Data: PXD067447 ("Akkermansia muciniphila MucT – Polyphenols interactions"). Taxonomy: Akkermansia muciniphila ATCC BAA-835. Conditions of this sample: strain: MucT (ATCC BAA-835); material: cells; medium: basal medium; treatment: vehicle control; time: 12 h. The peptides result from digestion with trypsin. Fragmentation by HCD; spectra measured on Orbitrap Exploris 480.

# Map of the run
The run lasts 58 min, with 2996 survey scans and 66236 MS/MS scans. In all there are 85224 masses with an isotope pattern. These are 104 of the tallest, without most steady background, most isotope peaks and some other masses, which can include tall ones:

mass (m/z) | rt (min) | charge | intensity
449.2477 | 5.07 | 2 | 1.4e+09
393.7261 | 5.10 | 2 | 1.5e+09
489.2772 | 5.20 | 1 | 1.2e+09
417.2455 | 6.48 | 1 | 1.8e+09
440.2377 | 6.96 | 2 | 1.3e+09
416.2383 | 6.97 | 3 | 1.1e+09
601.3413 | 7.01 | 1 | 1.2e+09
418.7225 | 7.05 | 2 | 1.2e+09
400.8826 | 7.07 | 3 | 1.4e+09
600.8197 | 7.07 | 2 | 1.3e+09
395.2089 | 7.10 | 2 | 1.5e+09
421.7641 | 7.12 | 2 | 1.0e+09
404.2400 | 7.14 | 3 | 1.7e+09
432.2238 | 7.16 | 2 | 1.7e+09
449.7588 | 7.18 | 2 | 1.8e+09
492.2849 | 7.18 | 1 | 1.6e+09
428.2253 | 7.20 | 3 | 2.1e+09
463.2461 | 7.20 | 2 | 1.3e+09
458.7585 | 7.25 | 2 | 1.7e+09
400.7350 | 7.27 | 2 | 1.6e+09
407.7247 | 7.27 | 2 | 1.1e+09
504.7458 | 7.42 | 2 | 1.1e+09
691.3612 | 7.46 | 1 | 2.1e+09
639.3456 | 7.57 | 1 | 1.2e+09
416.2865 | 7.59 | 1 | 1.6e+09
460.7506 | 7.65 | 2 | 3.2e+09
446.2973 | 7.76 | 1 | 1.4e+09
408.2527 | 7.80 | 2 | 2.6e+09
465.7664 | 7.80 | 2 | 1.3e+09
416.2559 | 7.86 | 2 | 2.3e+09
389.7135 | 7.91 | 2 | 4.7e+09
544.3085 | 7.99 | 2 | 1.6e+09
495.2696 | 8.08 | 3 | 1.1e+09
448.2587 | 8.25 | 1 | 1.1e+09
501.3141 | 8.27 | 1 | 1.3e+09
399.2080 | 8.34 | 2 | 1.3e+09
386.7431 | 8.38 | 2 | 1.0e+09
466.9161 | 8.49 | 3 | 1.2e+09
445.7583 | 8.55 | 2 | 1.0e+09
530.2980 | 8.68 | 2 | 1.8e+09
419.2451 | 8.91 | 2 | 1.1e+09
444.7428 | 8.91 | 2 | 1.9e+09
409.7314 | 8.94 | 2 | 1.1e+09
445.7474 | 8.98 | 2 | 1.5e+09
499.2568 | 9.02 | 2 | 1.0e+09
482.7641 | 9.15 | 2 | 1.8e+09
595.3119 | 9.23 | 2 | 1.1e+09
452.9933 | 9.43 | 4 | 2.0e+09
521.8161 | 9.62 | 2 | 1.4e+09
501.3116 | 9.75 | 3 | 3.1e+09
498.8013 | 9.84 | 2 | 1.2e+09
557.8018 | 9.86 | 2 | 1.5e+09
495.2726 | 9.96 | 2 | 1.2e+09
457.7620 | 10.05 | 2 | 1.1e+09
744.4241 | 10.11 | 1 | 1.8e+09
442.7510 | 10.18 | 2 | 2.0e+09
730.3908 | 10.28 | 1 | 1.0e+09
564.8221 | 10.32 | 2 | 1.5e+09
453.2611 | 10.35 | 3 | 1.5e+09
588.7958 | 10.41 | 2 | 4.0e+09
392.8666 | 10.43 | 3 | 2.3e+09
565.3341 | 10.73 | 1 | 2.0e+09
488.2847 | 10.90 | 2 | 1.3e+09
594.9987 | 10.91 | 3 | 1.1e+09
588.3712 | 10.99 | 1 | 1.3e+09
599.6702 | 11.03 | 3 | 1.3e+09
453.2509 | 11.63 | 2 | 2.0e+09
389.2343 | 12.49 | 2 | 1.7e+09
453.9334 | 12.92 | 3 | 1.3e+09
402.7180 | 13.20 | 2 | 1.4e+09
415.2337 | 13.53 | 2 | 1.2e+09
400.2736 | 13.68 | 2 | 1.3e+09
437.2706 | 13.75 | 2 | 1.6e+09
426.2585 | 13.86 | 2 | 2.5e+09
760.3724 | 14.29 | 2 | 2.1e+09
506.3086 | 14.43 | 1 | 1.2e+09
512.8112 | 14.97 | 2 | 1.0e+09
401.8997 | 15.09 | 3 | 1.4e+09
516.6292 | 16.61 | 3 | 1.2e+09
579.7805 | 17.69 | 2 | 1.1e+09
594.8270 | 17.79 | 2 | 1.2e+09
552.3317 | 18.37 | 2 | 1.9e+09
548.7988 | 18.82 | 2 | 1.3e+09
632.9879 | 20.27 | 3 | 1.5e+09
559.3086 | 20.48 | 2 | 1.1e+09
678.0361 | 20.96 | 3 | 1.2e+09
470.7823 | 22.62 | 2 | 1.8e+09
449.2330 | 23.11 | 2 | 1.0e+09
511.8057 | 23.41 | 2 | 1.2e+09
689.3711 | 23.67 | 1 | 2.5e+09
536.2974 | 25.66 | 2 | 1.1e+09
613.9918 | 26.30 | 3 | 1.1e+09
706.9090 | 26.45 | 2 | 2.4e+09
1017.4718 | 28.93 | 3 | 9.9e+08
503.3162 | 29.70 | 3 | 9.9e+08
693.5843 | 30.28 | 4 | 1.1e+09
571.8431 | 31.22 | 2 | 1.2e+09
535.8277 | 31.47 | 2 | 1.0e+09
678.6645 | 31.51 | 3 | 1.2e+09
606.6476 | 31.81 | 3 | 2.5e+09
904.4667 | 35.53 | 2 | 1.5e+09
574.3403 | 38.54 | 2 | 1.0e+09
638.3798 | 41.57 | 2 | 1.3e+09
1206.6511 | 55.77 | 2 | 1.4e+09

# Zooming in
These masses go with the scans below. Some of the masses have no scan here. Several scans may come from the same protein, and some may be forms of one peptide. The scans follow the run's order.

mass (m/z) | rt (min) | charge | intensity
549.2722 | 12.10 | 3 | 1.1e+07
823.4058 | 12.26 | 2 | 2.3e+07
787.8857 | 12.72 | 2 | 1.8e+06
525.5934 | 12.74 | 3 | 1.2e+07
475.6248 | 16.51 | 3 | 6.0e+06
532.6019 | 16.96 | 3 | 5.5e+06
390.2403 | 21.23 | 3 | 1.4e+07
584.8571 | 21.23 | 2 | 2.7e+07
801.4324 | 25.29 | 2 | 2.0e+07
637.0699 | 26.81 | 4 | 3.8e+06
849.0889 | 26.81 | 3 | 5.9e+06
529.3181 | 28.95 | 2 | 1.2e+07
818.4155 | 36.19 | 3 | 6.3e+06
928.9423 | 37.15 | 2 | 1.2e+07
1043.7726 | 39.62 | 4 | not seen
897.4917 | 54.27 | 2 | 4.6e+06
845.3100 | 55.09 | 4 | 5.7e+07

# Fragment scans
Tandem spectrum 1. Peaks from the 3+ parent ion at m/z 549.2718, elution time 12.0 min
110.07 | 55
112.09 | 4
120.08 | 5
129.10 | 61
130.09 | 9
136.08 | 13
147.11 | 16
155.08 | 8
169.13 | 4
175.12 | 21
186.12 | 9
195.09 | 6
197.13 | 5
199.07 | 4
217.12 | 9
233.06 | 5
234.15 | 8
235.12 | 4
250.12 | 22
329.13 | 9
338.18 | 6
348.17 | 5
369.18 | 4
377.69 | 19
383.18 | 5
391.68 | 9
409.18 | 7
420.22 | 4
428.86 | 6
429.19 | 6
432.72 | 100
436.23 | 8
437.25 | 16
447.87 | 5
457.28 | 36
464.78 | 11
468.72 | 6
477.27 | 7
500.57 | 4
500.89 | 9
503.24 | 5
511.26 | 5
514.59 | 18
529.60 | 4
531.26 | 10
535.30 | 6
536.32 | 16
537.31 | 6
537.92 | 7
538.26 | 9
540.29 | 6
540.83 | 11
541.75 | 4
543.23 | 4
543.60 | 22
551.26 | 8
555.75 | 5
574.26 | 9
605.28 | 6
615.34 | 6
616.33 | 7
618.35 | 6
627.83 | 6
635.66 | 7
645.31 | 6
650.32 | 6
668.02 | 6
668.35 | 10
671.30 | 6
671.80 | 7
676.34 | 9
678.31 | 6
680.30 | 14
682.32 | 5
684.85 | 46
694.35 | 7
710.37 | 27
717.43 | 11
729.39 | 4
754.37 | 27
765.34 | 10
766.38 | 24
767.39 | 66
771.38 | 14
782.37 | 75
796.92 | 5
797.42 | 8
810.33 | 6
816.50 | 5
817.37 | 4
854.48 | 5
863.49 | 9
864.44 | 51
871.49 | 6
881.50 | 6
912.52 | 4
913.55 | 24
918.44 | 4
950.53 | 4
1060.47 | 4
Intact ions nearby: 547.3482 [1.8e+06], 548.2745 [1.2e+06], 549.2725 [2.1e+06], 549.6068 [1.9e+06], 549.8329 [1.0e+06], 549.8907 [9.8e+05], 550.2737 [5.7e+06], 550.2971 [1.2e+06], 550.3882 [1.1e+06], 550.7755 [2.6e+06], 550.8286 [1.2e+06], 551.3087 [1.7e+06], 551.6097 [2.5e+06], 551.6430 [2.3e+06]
Top candidate: NYNRPHPGC[+71.0371]VVYR, highly likely
Source protein: Alpha-1,3-galactosidase B (glaB, B2UNU8)
Peak identities: 110.07 -> imm H | 112.09 -> imm R-NH3 | 136.08 -> imm Y | 155.08 -> internal PG | 175.12 -> y1 | 235.12 -> internal PH | 250.12 -> a2 | 329.13 -> internal PGC[+71.0371] | 338.18 -> y2 | 383.18 -> b6-NH3++ | 391.68 -> b6++ | 420.22 -> y3-NH3 | 432.72 -> y7++ | 437.25 -> y3 | 468.72 -> b8++ | 511.26 -> y12+++ | 536.32 -> y4 | 543.60 -> p-NH3+++ | 555.75 -> b9++ | 605.28 -> b10++ | 627.83 -> y10++ | 645.31 -> b5 | 676.34 -> y11-NH3++ | 684.85 -> y11++ | 710.37 -> y5 | 754.37 -> a6 | 765.34 -> b6-NH3 | 766.38 -> y12++ | 767.39 -> y6 | 782.37 -> b6 | 864.44 -> y7 | 918.44 -> b8-H2O

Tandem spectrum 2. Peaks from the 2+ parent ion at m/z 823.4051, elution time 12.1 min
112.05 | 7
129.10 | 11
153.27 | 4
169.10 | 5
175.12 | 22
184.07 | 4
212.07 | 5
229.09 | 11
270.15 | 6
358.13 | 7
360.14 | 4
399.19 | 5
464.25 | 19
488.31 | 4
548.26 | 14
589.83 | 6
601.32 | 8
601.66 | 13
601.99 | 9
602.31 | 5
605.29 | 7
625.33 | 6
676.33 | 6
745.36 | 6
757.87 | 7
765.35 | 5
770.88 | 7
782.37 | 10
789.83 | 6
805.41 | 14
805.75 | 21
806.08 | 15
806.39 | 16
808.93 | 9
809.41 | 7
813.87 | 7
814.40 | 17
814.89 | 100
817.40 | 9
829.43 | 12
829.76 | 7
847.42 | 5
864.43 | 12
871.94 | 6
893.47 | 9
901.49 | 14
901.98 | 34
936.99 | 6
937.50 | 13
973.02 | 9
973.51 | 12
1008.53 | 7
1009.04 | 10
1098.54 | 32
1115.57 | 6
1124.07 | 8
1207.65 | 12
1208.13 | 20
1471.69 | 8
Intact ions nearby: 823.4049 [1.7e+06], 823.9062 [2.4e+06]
Top candidate: NYNRPHPGC[+71.0371]VVYR, less likely
Source protein: Alpha-1,3-galactosidase B (glaB, B2UNU8), if the peptide is right
Peak identities: 175.12 -> y1 | 548.26 -> b4 | 605.29 -> b10++ | 676.33 -> y11-NH3++ | 757.87 -> y12-NH3++ | 765.35 -> b6-NH3 | 782.37 -> b6 | 814.40 -> p-H2O++ | 814.89 -> p-NH3++ | 847.42 -> y7-NH3 | 864.43 -> y7 | 1098.54 -> y9 | 1471.69 -> b12

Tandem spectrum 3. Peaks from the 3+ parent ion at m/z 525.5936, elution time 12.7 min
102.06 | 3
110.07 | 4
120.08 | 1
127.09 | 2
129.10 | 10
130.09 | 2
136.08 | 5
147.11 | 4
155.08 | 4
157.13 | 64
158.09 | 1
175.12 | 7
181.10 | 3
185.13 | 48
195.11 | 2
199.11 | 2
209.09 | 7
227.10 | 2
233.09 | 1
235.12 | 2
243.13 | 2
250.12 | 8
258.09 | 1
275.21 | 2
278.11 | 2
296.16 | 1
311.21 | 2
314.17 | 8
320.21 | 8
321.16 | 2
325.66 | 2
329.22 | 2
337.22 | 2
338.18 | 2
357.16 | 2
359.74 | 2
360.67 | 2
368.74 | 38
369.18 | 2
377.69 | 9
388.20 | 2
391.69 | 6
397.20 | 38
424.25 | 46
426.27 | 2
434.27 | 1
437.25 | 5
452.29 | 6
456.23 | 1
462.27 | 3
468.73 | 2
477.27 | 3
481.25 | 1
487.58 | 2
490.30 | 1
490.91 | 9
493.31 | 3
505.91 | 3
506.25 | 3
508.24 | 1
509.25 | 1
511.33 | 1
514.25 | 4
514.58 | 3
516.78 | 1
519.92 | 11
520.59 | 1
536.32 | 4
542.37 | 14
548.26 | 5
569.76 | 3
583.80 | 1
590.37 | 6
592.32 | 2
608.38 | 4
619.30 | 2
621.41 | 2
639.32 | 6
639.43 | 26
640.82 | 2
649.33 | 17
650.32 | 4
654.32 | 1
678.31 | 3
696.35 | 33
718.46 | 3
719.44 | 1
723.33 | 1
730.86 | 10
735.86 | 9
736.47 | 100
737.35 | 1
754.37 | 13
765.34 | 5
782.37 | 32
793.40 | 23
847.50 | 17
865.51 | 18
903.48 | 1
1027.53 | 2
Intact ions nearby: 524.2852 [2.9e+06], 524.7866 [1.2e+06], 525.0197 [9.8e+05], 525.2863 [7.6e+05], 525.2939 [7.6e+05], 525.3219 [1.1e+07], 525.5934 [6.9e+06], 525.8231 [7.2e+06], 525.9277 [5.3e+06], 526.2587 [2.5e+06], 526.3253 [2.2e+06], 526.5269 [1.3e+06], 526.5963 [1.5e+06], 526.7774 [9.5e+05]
Against scan 1, this peptide measures about 71.03 Da lighter. The peaks in common include scan 1's b6, b6++, b8++, y1, y2, y3 and y4. Shifted by that mass, divided by the ion's charge: scan 1's b10++ to 569.76, y5 to 639.32, y6 to 696.35, y7 to 793.40, y7++ to 397.20.
Top candidate: NYNRPHPGCVVYR, almost certain
Source protein: Alpha-1,3-galactosidase B (glaB, B2UNU8)
Peak identities: 110.07 -> imm H | 136.08 -> imm Y | 158.09 -> y1-NH3 | 175.12 -> y1 | 250.12 -> a2 | 258.09 -> internal PGC | 278.11 -> b2 | 321.16 -> y2-NH3 | 338.18 -> y2 | 357.16 -> internal PGCV | 391.69 -> b6++ | 397.20 -> y7++ | 437.25 -> y3 | 456.23 -> internal PGCVV | 468.73 -> b8++ | 487.58 -> y12+++ | 519.92 -> p-NH3+++ | 536.32 -> y4 | 548.26 -> b4 | 569.76 -> b10++ | 583.80 -> y10-NH3++ | 592.32 -> y10++ | 619.30 -> b11++ | 639.32 -> y5 | 640.82 -> y11-NH3++ | 649.33 -> y11++ | 696.35 -> y6 | 730.86 -> y12++ | 754.37 -> a6 | 765.34 -> b6-NH3 | 782.37 -> b6 | 793.40 -> y7
Another precursor seems to contribute: AIEPPPGIKK [z=2] - 147.11 -> y1 | 185.13 -> b2 | 275.21 -> y2 | 314.17 -> b3 | 542.37 -> y5 | 736.47 -> y7 | 865.51 -> y8

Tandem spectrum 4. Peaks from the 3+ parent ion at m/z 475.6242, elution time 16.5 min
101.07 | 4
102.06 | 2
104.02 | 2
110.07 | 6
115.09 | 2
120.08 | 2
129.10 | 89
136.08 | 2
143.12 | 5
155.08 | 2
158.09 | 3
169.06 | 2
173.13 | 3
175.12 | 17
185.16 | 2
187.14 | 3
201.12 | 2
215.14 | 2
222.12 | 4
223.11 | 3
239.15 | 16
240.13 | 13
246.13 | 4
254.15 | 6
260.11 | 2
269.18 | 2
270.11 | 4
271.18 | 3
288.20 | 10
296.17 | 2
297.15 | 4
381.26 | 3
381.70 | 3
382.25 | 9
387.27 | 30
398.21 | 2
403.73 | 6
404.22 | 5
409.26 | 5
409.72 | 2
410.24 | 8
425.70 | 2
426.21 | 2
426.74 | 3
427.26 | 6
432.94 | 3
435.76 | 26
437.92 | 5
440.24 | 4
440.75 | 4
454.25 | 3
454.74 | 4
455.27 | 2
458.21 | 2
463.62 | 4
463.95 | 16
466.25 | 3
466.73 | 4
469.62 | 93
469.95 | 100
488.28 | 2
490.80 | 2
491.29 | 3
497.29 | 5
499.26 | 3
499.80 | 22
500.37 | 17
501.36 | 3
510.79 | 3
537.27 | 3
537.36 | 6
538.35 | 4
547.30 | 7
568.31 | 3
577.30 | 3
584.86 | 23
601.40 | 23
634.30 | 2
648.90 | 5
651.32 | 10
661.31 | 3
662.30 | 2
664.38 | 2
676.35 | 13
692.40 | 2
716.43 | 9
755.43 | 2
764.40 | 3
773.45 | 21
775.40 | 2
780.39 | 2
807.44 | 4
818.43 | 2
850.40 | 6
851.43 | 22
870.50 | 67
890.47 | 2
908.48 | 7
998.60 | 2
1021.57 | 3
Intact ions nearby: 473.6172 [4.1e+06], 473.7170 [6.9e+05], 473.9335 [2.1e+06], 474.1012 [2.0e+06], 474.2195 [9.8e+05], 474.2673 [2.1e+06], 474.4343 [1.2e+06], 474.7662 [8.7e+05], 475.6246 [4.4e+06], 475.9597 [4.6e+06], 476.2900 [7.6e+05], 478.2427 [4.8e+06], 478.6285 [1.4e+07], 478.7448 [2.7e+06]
Top candidate: QKGIKPGDTLVLR, almost certain
Source protein: Alpha-1,3-galactosidase B (glaB, B2UNU8)
Peak identities: 101.07 -> a1 | 120.08 -> b2-H2O++ | 155.08 -> internal PG | 158.09 -> y1-NH3 | 175.12 -> y1 | 187.14 -> internal TL-CO | 215.14 -> internal TL | 239.15 -> b2-H2O | 240.13 -> b2-NH3 | 269.18 -> b5-H2O++ | 270.11 -> internal PGD | 271.18 -> y2-NH3 | 288.20 -> y2 | 296.17 -> b3-H2O | 297.15 -> b3-NH3 | 387.27 -> y3 | 398.21 -> internal KPGD | 403.73 -> b8-H2O++ | 404.22 -> b8-NH3++ | 410.24 -> b4-NH3 | 432.94 -> y12+++ | 435.76 -> y8++ | 454.25 -> b9-H2O++ | 454.74 -> b9-NH3++ | 469.62 -> p-H2O+++ | 469.95 -> p-NH3+++ | 490.80 -> y9-H2O++ | 491.29 -> y9-NH3++ | 499.80 -> y9++ | 510.79 -> b10-H2O++ | 584.86 -> y11++ | 601.40 -> y5 | 648.90 -> y12++ | 692.40 -> b7-NH3 | 716.43 -> y6 | 755.43 -> y7-H2O | 773.45 -> y7 | 807.44 -> b8-NH3 | 870.50 -> y8 | 908.48 -> b9-NH3 | 998.60 -> y9 | 1021.57 -> b10-NH3

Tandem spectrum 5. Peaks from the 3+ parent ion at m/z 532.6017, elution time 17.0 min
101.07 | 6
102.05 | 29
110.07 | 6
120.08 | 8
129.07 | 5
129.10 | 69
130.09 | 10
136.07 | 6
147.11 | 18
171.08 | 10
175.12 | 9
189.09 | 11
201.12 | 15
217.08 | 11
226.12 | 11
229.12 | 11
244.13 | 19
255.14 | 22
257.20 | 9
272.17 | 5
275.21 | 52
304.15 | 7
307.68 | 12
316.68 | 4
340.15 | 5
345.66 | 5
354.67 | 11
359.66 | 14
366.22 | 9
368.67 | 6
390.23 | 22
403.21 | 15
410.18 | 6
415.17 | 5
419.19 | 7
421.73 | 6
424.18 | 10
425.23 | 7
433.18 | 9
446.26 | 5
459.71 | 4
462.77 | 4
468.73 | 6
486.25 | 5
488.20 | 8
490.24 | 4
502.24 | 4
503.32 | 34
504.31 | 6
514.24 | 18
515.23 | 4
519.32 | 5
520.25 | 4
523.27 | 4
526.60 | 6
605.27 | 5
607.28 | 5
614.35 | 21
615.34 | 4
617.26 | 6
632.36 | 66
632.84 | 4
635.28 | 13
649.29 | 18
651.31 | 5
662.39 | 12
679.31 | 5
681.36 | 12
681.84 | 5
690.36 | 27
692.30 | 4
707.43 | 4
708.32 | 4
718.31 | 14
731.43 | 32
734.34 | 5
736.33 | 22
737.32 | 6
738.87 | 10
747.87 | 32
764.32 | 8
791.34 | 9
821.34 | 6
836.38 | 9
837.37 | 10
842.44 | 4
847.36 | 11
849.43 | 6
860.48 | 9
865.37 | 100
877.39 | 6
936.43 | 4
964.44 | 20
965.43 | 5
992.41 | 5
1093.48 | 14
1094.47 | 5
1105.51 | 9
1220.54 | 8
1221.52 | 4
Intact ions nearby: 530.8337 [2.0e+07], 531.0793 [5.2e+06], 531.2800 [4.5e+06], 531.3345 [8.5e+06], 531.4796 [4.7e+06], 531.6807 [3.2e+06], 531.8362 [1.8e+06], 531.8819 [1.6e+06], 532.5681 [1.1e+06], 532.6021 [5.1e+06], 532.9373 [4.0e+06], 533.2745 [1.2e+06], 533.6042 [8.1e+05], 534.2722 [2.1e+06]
Top candidate: TDDRFTEVEIDKK, almost certain
Source protein: Alpha-1,3-galactosidase B (glaB, B2UNU8)
Peak identities: 102.05 -> imm E | 120.08 -> imm F | 129.10 -> y1-H2O | 130.09 -> y1-NH3 | 147.11 -> y1 | 189.09 -> a2 | 201.12 -> internal EV-CO | 217.08 -> b2 | 229.12 -> internal EV | 244.13 -> internal DK | 257.20 -> y2-H2O | 275.21 -> y2 | 307.68 -> y5-H2O++ | 316.68 -> y5++ | 359.66 -> b6-H2O++ | 366.22 -> y6++ | 368.67 -> b6++ | 390.23 -> y3 | 424.18 -> b7-H2O++ | 433.18 -> b7++ | 503.32 -> y4 | 526.60 -> p-H2O+++ | 614.35 -> y5-H2O | 632.36 -> y5 | 632.84 -> y10++ | 635.28 -> b5 | 681.36 -> y11-H2O++ | 681.84 -> y11-NH3++ | 690.36 -> y11++ | 718.31 -> b6-H2O | 731.43 -> y6 | 736.33 -> b6 | 738.87 -> y12-H2O++ | 747.87 -> y12++ | 837.37 -> a7 | 847.36 -> b7-H2O | 860.48 -> y7 | 865.37 -> b7 | 964.44 -> b8 | 1093.48 -> b9

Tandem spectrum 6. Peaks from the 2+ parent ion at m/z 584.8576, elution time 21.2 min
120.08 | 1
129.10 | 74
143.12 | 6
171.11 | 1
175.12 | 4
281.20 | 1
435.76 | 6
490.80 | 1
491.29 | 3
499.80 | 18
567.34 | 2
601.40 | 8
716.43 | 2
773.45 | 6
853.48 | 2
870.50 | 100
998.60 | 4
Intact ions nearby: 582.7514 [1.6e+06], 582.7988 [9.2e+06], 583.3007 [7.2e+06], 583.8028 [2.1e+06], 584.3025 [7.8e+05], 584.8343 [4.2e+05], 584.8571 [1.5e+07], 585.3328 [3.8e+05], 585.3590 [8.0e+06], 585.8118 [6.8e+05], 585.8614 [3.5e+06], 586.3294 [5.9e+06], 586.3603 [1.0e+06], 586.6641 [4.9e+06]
Relative to scan 4, this peptide measures about 256.15 Da lighter. Recurring here: that scan's y1, y5, y6, y7, y8, y8++, y9 and y9++.
Top candidate: GIKPGDTLVLR, almost certain
Source protein: Alpha-1,3-galactosidase B (glaB, B2UNU8)
Peak identities: 143.12 -> a2 | 171.11 -> b2 | 175.12 -> y1 | 281.20 -> b3-H2O | 435.76 -> y8++ | 490.80 -> y9-H2O++ | 491.29 -> y9-NH3++ | 499.80 -> y9++ | 601.40 -> y5 | 716.43 -> y6 | 773.45 -> y7 | 853.48 -> y8-NH3 | 870.50 -> y8 | 998.60 -> y9

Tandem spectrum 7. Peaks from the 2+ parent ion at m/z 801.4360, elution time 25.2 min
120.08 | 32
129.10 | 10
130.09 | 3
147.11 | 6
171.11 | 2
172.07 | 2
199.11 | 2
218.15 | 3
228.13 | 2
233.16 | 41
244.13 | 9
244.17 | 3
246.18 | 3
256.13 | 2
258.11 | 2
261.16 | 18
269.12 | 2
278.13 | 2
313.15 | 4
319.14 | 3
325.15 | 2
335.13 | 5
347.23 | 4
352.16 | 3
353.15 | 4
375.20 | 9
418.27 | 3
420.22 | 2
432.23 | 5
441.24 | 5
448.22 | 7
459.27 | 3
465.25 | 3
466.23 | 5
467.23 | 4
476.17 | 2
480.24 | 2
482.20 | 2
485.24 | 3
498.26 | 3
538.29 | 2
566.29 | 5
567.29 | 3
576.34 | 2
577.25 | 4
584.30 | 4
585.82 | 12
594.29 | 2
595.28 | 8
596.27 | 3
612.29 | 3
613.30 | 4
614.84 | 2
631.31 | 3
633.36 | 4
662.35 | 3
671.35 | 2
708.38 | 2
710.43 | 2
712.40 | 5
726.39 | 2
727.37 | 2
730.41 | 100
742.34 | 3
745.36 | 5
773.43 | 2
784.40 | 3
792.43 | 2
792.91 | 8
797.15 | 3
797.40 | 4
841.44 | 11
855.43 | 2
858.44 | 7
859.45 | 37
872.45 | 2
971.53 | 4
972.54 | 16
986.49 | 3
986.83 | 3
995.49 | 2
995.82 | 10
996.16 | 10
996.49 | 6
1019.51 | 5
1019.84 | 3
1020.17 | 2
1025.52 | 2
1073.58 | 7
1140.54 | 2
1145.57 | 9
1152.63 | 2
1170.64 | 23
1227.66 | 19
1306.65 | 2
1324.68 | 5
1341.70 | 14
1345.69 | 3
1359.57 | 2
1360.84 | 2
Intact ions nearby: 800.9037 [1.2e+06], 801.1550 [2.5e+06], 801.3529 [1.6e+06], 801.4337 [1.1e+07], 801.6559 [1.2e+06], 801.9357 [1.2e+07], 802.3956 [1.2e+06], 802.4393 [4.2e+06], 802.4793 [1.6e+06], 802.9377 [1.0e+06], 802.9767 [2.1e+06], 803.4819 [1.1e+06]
Top candidate: FINGPTLEPGGTATVK, highly likely
Source protein: Alpha-1,3-galactosidase B (glaB, B2UNU8)
Peak identities: 120.08 -> imm F | 129.10 -> y1-H2O | 130.09 -> y1-NH3 | 147.11 -> y1 | 171.11 -> internal PT-CO | 172.07 -> internal NG | 199.11 -> internal PT | 228.13 -> internal IN | 233.16 -> a2 | 246.18 -> y2 | 256.13 -> internal GPT | 261.16 -> b2 | 269.12 -> internal NGP | 313.15 -> internal PGGT | 347.23 -> y3 | 375.20 -> b3 | 418.27 -> y4 | 432.23 -> b4 | 441.24 -> internal PTLE | 485.24 -> internal PGGTAT | 538.29 -> internal PTLEP | 576.34 -> y6 | 585.82 -> y12++ | 613.30 -> b6-NH3 | 633.36 -> y7 | 662.35 -> y14-H2O++ | 671.35 -> y14++ | 712.40 -> y8-H2O | 726.39 -> b7-NH3 | 730.41 -> y8 | 792.43 -> p-H2O++ | 841.44 -> y9-H2O | 855.43 -> b8-NH3 | 859.45 -> y9 | 872.45 -> b8 | 972.54 -> y10 | 1073.58 -> y11 | 1152.63 -> y12-H2O | 1170.64 -> y12 | 1227.66 -> y13 | 1324.68 -> y14-NH3 | 1341.70 -> y14

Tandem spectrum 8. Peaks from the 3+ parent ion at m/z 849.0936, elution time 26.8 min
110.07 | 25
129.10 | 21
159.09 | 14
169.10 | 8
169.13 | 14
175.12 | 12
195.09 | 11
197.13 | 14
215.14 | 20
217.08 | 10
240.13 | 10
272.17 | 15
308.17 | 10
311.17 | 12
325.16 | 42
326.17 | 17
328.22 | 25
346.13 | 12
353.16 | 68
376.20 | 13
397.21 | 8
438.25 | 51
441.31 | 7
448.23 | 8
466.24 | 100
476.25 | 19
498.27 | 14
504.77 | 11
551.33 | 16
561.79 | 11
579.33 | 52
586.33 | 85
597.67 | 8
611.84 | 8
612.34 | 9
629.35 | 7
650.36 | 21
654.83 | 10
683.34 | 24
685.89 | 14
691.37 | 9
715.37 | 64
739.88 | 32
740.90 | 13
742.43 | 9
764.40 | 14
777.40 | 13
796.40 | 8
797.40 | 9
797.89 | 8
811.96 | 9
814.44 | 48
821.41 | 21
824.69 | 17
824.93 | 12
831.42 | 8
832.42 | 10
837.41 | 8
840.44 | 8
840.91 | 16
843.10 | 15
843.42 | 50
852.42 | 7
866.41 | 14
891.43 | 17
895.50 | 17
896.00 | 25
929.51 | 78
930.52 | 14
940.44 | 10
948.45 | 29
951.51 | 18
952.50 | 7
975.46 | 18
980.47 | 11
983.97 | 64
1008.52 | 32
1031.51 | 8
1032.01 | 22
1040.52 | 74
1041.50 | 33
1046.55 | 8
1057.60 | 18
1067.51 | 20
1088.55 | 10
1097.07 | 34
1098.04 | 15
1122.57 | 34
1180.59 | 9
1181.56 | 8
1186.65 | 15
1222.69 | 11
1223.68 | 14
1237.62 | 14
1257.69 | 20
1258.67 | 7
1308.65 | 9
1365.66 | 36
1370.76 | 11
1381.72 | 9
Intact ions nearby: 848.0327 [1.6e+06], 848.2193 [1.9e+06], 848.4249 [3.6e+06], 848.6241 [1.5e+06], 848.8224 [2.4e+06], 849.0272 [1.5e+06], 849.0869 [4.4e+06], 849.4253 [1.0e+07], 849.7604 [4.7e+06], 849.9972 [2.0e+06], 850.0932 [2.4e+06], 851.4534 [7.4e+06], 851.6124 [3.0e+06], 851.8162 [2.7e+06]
Top candidate: GTGHIIANTSDIGWNGHVEPLGGSR, almost certain
Source protein: Alpha-1,3-galactosidase B (glaB, B2UNU8)
Peak identities: 110.07 -> imm H | 159.09 -> imm W | 175.12 -> y1 | 195.09 -> internal GH | 308.17 -> internal GHI | 325.16 -> a4 | 326.17 -> internal VEP | 353.16 -> b4 | 376.20 -> y4 | 397.21 -> internal EPLG | 438.25 -> a5 | 448.23 -> b5-H2O | 466.24 -> b5 | 476.25 -> y9++ | 504.77 -> y10++ | 551.33 -> a6 | 561.79 -> y11++ | 579.33 -> b6 | 586.33 -> y6 | 650.36 -> b7 | 654.83 -> y12++ | 683.34 -> y13++ | 715.37 -> y7 | 739.88 -> y14++ | 764.40 -> b8 | 777.40 -> y22+++ | 796.40 -> y23+++ | 797.40 -> y15++ | 797.89 -> b16++ | 814.44 -> y8 | 840.91 -> y16++ | 843.42 -> p-NH3+++ | 866.41 -> b17++ | 891.43 -> y17++ | 948.45 -> y18++ | 951.51 -> y9 | 975.46 -> y19-NH3++ | 980.47 -> b19++ | 983.97 -> y19++ | 1008.52 -> y10 | 1031.51 -> y20-H2O++ | 1032.01 -> y20-NH3++ | 1040.52 -> y20++ | 1067.51 -> b11 | 1088.55 -> y21-NH3++ | 1097.07 -> y21++ | 1122.57 -> y11 | 1180.59 -> b12 | 1237.62 -> b13 | 1308.65 -> y12 | 1365.66 -> y13
Another precursor seems to contribute: TLIIAEKPSVATDLAR [z=2] - 215.14 -> b2 | 328.22 -> b3 | 441.31 -> b4 | 929.51 -> y9 | 1057.60 -> y10 | 1186.65 -> y11 | 1257.69 -> y12 | 1370.76 -> y13

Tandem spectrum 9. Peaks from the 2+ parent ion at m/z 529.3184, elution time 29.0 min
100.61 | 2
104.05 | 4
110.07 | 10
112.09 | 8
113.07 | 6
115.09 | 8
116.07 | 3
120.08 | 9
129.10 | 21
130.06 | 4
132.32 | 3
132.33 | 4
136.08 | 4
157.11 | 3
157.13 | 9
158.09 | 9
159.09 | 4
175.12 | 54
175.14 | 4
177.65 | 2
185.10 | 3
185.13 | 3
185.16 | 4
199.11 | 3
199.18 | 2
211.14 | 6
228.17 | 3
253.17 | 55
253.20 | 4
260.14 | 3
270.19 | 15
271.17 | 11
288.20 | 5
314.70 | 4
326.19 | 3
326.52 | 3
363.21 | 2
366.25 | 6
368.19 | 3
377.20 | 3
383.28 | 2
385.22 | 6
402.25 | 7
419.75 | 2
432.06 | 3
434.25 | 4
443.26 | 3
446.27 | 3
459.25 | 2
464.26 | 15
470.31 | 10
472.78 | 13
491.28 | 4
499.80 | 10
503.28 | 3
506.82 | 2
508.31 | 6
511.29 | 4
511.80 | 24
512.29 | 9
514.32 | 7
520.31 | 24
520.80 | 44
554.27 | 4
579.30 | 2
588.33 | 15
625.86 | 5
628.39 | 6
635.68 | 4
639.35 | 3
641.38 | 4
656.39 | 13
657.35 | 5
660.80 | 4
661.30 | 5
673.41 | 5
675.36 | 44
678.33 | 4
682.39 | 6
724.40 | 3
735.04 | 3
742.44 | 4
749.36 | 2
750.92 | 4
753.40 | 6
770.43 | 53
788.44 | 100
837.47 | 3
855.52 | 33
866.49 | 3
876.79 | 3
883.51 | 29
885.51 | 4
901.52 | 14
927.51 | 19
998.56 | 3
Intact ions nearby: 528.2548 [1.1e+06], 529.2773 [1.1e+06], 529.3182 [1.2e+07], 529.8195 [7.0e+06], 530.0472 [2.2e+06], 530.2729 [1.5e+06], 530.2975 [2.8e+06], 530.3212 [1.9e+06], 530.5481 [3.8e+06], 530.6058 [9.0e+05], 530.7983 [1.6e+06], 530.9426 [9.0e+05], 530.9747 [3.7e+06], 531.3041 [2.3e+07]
Top candidate: LRLSWNLR, almost certain
Source protein: Alpha-1,3-galactosidase B (glaB, B2UNU8)
Peak identities: 112.09 -> imm R-NH3 | 157.11 -> y1-H2O | 158.09 -> y1-NH3 | 159.09 -> imm W | 175.12 -> y1 | 253.17 -> b2-NH3 | 270.19 -> b2 | 271.17 -> y2-NH3 | 288.20 -> y2 | 366.25 -> b3-NH3 | 377.20 -> b6-NH3++ | 383.28 -> b3 | 385.22 -> y3-NH3 | 402.25 -> y3 | 464.26 -> y7-NH3++ | 470.31 -> b4 | 472.78 -> y7++ | 520.31 -> p-H2O++ | 520.80 -> p-NH3++ | 588.33 -> y4 | 628.39 -> a5 | 656.39 -> b5 | 657.35 -> y5-H2O | 675.36 -> y5 | 753.40 -> b6-NH3 | 770.43 -> b6 | 788.44 -> y6 | 855.52 -> a7 | 866.49 -> b7-NH3 | 883.51 -> b7 | 927.51 -> y7-NH3

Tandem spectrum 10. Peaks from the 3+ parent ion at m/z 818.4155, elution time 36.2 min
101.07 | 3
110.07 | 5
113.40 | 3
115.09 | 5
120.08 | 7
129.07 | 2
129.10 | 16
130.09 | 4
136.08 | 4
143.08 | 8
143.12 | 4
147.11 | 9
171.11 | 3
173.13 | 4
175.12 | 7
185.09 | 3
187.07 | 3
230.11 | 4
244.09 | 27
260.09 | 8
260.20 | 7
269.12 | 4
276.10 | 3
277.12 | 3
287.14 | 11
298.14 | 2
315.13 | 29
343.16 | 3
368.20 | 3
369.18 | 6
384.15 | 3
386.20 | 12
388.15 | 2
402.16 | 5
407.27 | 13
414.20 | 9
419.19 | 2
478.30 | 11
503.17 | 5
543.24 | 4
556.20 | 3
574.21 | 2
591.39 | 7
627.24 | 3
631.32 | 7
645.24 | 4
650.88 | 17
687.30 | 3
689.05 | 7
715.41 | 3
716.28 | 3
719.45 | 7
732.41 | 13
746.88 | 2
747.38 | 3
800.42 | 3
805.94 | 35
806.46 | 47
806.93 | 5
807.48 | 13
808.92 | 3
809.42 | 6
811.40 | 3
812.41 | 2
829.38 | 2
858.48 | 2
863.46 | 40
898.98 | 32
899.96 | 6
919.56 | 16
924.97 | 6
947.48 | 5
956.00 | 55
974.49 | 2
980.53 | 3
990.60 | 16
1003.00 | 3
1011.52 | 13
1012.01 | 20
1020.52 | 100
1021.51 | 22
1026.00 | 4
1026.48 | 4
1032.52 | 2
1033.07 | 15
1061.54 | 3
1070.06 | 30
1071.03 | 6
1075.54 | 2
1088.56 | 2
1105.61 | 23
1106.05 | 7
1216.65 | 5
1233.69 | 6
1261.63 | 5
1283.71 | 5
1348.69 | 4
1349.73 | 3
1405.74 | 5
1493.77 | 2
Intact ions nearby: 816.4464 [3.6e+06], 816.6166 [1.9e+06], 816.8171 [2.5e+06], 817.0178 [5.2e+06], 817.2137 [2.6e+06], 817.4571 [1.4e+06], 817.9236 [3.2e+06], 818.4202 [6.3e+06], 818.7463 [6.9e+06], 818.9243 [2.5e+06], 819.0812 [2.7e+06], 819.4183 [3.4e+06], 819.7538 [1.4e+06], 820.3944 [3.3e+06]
Top candidate: AGDAVENADFYPSVVFRNNIVR, almost certain
Source protein: Alpha-1,3-galactosidase B (glaB, B2UNU8)
Peak identities: 101.07 -> a2 | 120.08 -> imm F | 129.07 -> b2 | 136.08 -> imm Y | 143.12 -> internal AV-CO | 171.11 -> internal AV | 175.12 -> y1 | 185.09 -> internal PS | 187.07 -> internal DA | 244.09 -> b3 | 315.13 -> b4 | 343.16 -> internal VEN | 386.20 -> a5 | 414.20 -> b5 | 543.24 -> b6 | 650.88 -> y11++ | 732.41 -> y12++ | 805.94 -> y13++ | 812.41 -> p-H2O+++ | 863.46 -> y14++ | 898.98 -> y15++ | 947.48 -> y16-NH3++ | 956.00 -> y16++ | 1011.52 -> y17-H2O++ | 1012.01 -> y17-NH3++ | 1020.52 -> y17++ | 1061.54 -> y18-NH3++ | 1070.06 -> y18++ | 1283.71 -> y11-NH3
Another precursor seems to contribute: AASGDQDALSQLAFIK [z=2] - 143.08 -> b2 | 147.11 -> y1 | 230.11 -> b3 | 260.20 -> y2 | 287.14 -> b4 | 402.16 -> b5 | 407.27 -> y3 | 478.30 -> y4 | 591.39 -> y5 | 645.24 -> b7 | 716.28 -> b8 | 719.45 -> y6 | 919.56 -> y8 | 990.60 -> y9 | 1233.69 -> y11 | 1405.74 -> y13

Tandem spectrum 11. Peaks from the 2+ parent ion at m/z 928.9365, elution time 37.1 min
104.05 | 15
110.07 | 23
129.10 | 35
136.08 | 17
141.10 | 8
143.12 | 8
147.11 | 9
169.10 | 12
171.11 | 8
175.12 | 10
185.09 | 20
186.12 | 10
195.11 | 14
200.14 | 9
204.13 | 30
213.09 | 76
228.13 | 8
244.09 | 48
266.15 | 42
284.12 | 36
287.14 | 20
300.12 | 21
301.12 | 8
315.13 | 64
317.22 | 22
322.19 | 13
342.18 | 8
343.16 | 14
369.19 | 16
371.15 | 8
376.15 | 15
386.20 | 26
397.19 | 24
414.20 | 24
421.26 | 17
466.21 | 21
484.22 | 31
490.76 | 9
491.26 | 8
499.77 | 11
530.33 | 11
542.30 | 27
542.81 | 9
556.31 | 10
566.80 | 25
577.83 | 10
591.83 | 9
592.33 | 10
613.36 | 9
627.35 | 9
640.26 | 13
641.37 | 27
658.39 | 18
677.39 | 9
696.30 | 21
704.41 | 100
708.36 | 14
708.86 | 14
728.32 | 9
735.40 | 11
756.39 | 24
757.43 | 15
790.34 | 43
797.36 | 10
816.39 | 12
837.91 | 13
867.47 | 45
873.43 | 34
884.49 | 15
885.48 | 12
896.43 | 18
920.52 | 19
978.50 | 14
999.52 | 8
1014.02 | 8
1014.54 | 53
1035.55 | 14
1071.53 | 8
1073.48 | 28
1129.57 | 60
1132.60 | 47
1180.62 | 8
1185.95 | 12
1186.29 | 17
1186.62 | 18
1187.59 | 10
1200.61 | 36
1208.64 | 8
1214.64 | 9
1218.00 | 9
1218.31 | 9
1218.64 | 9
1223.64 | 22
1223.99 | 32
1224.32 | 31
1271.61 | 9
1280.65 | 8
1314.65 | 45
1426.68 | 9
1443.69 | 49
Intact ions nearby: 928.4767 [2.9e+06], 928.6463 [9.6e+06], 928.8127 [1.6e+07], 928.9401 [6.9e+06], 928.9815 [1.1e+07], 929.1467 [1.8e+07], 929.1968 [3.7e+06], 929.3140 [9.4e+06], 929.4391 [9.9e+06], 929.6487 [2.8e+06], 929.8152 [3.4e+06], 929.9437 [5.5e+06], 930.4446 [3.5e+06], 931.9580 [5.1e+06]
Against scan 10, the neutral mass is about 596.37 Da lighter. Shared peaks include that scan's b3, b4, b5 and y1.
Top candidate: AGDAVENADFYPSVVFR, highly likely
Source protein: Alpha-1,3-galactosidase B (glaB, B2UNU8)
Peak identities: 136.08 -> imm Y | 175.12 -> y1 | 244.09 -> b3 | 287.14 -> a4 | 301.12 -> internal NAD | 315.13 -> b4 | 322.19 -> y2 | 343.16 -> internal VEN | 386.20 -> a5 | 414.20 -> b5 | 421.26 -> y3 | 640.26 -> b7-NH3 | 704.41 -> y6 | 728.32 -> b8 | 867.47 -> y7 | 1014.54 -> y8 | 1129.57 -> y9 | 1200.61 -> y10 | 1314.65 -> y11 | 1426.68 -> y12-NH3 | 1443.69 -> y12

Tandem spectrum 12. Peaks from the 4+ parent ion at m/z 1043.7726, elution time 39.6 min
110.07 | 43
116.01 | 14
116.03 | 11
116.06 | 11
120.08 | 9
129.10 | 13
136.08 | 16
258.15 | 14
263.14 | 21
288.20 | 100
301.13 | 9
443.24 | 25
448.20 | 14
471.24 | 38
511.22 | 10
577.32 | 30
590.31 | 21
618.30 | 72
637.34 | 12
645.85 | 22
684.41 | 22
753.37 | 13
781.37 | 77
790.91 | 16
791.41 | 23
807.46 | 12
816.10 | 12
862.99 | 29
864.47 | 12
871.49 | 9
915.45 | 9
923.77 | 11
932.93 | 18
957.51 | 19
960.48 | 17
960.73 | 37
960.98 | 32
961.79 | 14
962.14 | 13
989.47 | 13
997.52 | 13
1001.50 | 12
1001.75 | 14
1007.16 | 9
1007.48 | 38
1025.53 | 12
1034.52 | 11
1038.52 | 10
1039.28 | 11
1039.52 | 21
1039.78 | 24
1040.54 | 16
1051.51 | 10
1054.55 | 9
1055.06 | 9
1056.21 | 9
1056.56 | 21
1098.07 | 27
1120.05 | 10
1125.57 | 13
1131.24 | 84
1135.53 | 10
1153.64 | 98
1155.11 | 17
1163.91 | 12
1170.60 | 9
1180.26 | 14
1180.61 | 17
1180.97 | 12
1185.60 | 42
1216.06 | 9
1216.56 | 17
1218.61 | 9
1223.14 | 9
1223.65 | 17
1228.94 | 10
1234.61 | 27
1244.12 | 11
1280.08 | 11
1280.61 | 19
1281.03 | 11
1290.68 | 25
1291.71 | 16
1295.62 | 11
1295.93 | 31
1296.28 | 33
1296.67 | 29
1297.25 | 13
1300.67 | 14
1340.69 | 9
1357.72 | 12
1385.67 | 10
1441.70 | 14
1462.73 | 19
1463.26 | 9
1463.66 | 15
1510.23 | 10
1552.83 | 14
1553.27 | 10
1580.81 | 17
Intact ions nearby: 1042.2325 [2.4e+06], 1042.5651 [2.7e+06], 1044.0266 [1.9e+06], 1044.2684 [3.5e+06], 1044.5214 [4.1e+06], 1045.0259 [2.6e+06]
Top candidate: GIYHFYPEGALNMSFHISNHDQPLIHPVC[+71.0371]VPLADLR, more likely than not
Source protein: Alpha-1,3-galactosidase B (glaB, B2UNU8), if the peptide is right
Peak identities: 110.07 -> imm H | 120.08 -> imm F | 136.08 -> imm Y | 288.20 -> y2 | 301.13 -> internal YH | 443.24 -> a4 | 448.20 -> internal YHF | 471.24 -> b4 | 577.32 -> y10++ | 590.31 -> a5 | 618.30 -> b5 | 637.34 -> y11-NH3++ | 645.85 -> y11++ | 684.41 -> y6 | 753.37 -> a6 | 781.37 -> b6 | 807.46 -> y14++ | 862.99 -> y15-NH3++ | 871.49 -> y15++ | 923.77 -> b24+++ | 932.93 -> b16++ | 957.51 -> y8 | 960.48 -> y33++++ | 960.73 -> y33++++ isotope | 960.98 -> y33++++ 2nd isotope | 989.47 -> b17++ | 997.52 -> y17++ | 1007.16 -> b26+++ | 1039.28 -> p-H2O++++ | 1039.52 -> p-NH3++++ | 1039.78 -> p-NH3++++ isotope | 1054.55 -> y18++ | 1098.07 -> y19++ | 1131.24 -> y30+++ | 1135.53 -> b10 | 1153.64 -> y10 | 1185.60 -> y31+++ | 1216.06 -> b21++ | 1216.56 -> b21++ isotope | 1223.14 -> y21++ | 1223.65 -> y21++ isotope | 1234.61 -> y32+++ | 1280.08 -> b22++ | 1290.68 -> y11 | 1295.62 -> b34+++ | 1296.67 -> y22++ | 1441.70 -> b25++ | 1462.73 -> y25++ | 1510.23 -> b26++

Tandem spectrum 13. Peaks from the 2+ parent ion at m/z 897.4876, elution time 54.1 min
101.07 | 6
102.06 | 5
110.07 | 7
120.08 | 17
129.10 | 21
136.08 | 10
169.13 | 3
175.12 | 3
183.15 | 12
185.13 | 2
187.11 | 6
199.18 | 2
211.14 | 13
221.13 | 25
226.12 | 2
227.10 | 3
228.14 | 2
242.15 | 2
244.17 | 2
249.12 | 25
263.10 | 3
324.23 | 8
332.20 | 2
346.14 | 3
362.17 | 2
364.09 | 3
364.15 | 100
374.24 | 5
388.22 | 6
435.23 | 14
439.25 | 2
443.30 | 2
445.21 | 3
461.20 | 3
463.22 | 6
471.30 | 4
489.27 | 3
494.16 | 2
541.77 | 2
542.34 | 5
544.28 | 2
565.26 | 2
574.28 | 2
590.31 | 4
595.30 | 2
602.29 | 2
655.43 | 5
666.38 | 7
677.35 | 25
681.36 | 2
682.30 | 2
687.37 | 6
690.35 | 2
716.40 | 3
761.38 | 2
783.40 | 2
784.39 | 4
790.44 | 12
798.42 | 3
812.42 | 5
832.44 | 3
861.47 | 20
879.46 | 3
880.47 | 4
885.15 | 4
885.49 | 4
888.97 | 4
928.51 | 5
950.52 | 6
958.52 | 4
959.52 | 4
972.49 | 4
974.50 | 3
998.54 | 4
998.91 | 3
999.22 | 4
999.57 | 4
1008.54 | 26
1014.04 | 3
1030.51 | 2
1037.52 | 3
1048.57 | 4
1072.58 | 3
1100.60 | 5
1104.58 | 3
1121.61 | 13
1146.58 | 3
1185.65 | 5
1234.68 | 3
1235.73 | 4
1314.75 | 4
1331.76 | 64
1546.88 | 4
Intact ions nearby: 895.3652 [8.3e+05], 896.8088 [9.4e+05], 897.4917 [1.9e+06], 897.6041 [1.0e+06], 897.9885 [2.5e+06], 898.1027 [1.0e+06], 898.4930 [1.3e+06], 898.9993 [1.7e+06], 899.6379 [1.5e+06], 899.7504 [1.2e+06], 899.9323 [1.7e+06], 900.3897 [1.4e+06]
Top candidate: TFDVPLLFAISTDNLK, almost certain
Source protein: Alpha-1,3-galactosidase B (glaB, B2UNU8)
Peak identities: 120.08 -> imm F | 129.10 -> y1-H2O | 183.15 -> internal PL-CO | 185.13 -> internal AI | 211.14 -> internal PL | 221.13 -> a2 | 228.14 -> internal NL | 249.12 -> b2 | 263.10 -> internal FD | 324.23 -> internal PLL | 332.20 -> internal LFA | 346.14 -> b3-H2O | 362.17 -> internal FDV | 364.15 -> b3 | 374.24 -> y3 | 435.23 -> a4 | 445.21 -> b4-H2O | 463.22 -> b4 | 489.27 -> y4 | 542.34 -> internal PLLFA | 590.31 -> y5 | 666.38 -> y12++ | 677.35 -> y6 | 790.44 -> y7 | 861.47 -> y8 | 888.97 -> p-NH3++ | 1008.54 -> y9 | 1104.58 -> y10-NH3 | 1121.61 -> y10 | 1331.76 -> y12

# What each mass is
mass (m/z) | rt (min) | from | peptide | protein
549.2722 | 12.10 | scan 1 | NYNRPHPGC[+71.0371]VVYR | glaB
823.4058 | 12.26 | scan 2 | NYNRPHPGC[+71.0371]VVYR (only a guess) | glaB, if the peptide is right
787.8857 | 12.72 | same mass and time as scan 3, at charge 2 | NYNRPHPGCVVYR | glaB
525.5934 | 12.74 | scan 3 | NYNRPHPGCVVYR | glaB
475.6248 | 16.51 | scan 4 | QKGIKPGDTLVLR | glaB
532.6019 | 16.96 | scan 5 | TDDRFTEVEIDKK | glaB
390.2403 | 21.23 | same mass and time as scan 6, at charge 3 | GIKPGDTLVLR | glaB
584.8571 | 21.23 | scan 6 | GIKPGDTLVLR | glaB
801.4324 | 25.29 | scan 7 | FINGPTLEPGGTATVK | glaB
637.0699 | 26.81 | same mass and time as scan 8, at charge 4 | GTGHIIANTSDIGWNGHVEPLGGSR | glaB
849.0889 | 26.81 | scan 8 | GTGHIIANTSDIGWNGHVEPLGGSR | glaB
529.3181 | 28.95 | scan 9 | LRLSWNLR | glaB
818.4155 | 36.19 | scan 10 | AGDAVENADFYPSVVFRNNIVR | glaB
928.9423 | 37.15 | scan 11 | AGDAVENADFYPSVVFR | glaB
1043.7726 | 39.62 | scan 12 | GIYHFYPEGALNMSFHISNHDQPLIHPVC[+71.0371]VPLADLR (uncertain) | glaB, if the peptide is right
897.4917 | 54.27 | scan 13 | TFDVPLLFAISTDNLK | glaB
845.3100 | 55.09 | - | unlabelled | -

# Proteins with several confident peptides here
- Scans 1, 3, 4, 5, 6, 7, 8, 9, 10, 11 and 13: 10 peptides of Alpha-1,3-galactosidase B (glaB, B2UNU8). These scans cover residues 343-355, 386-444, 560-575, 599-620 and 719-734 of its 794 residues. Scans 2 and 12 may belong here too.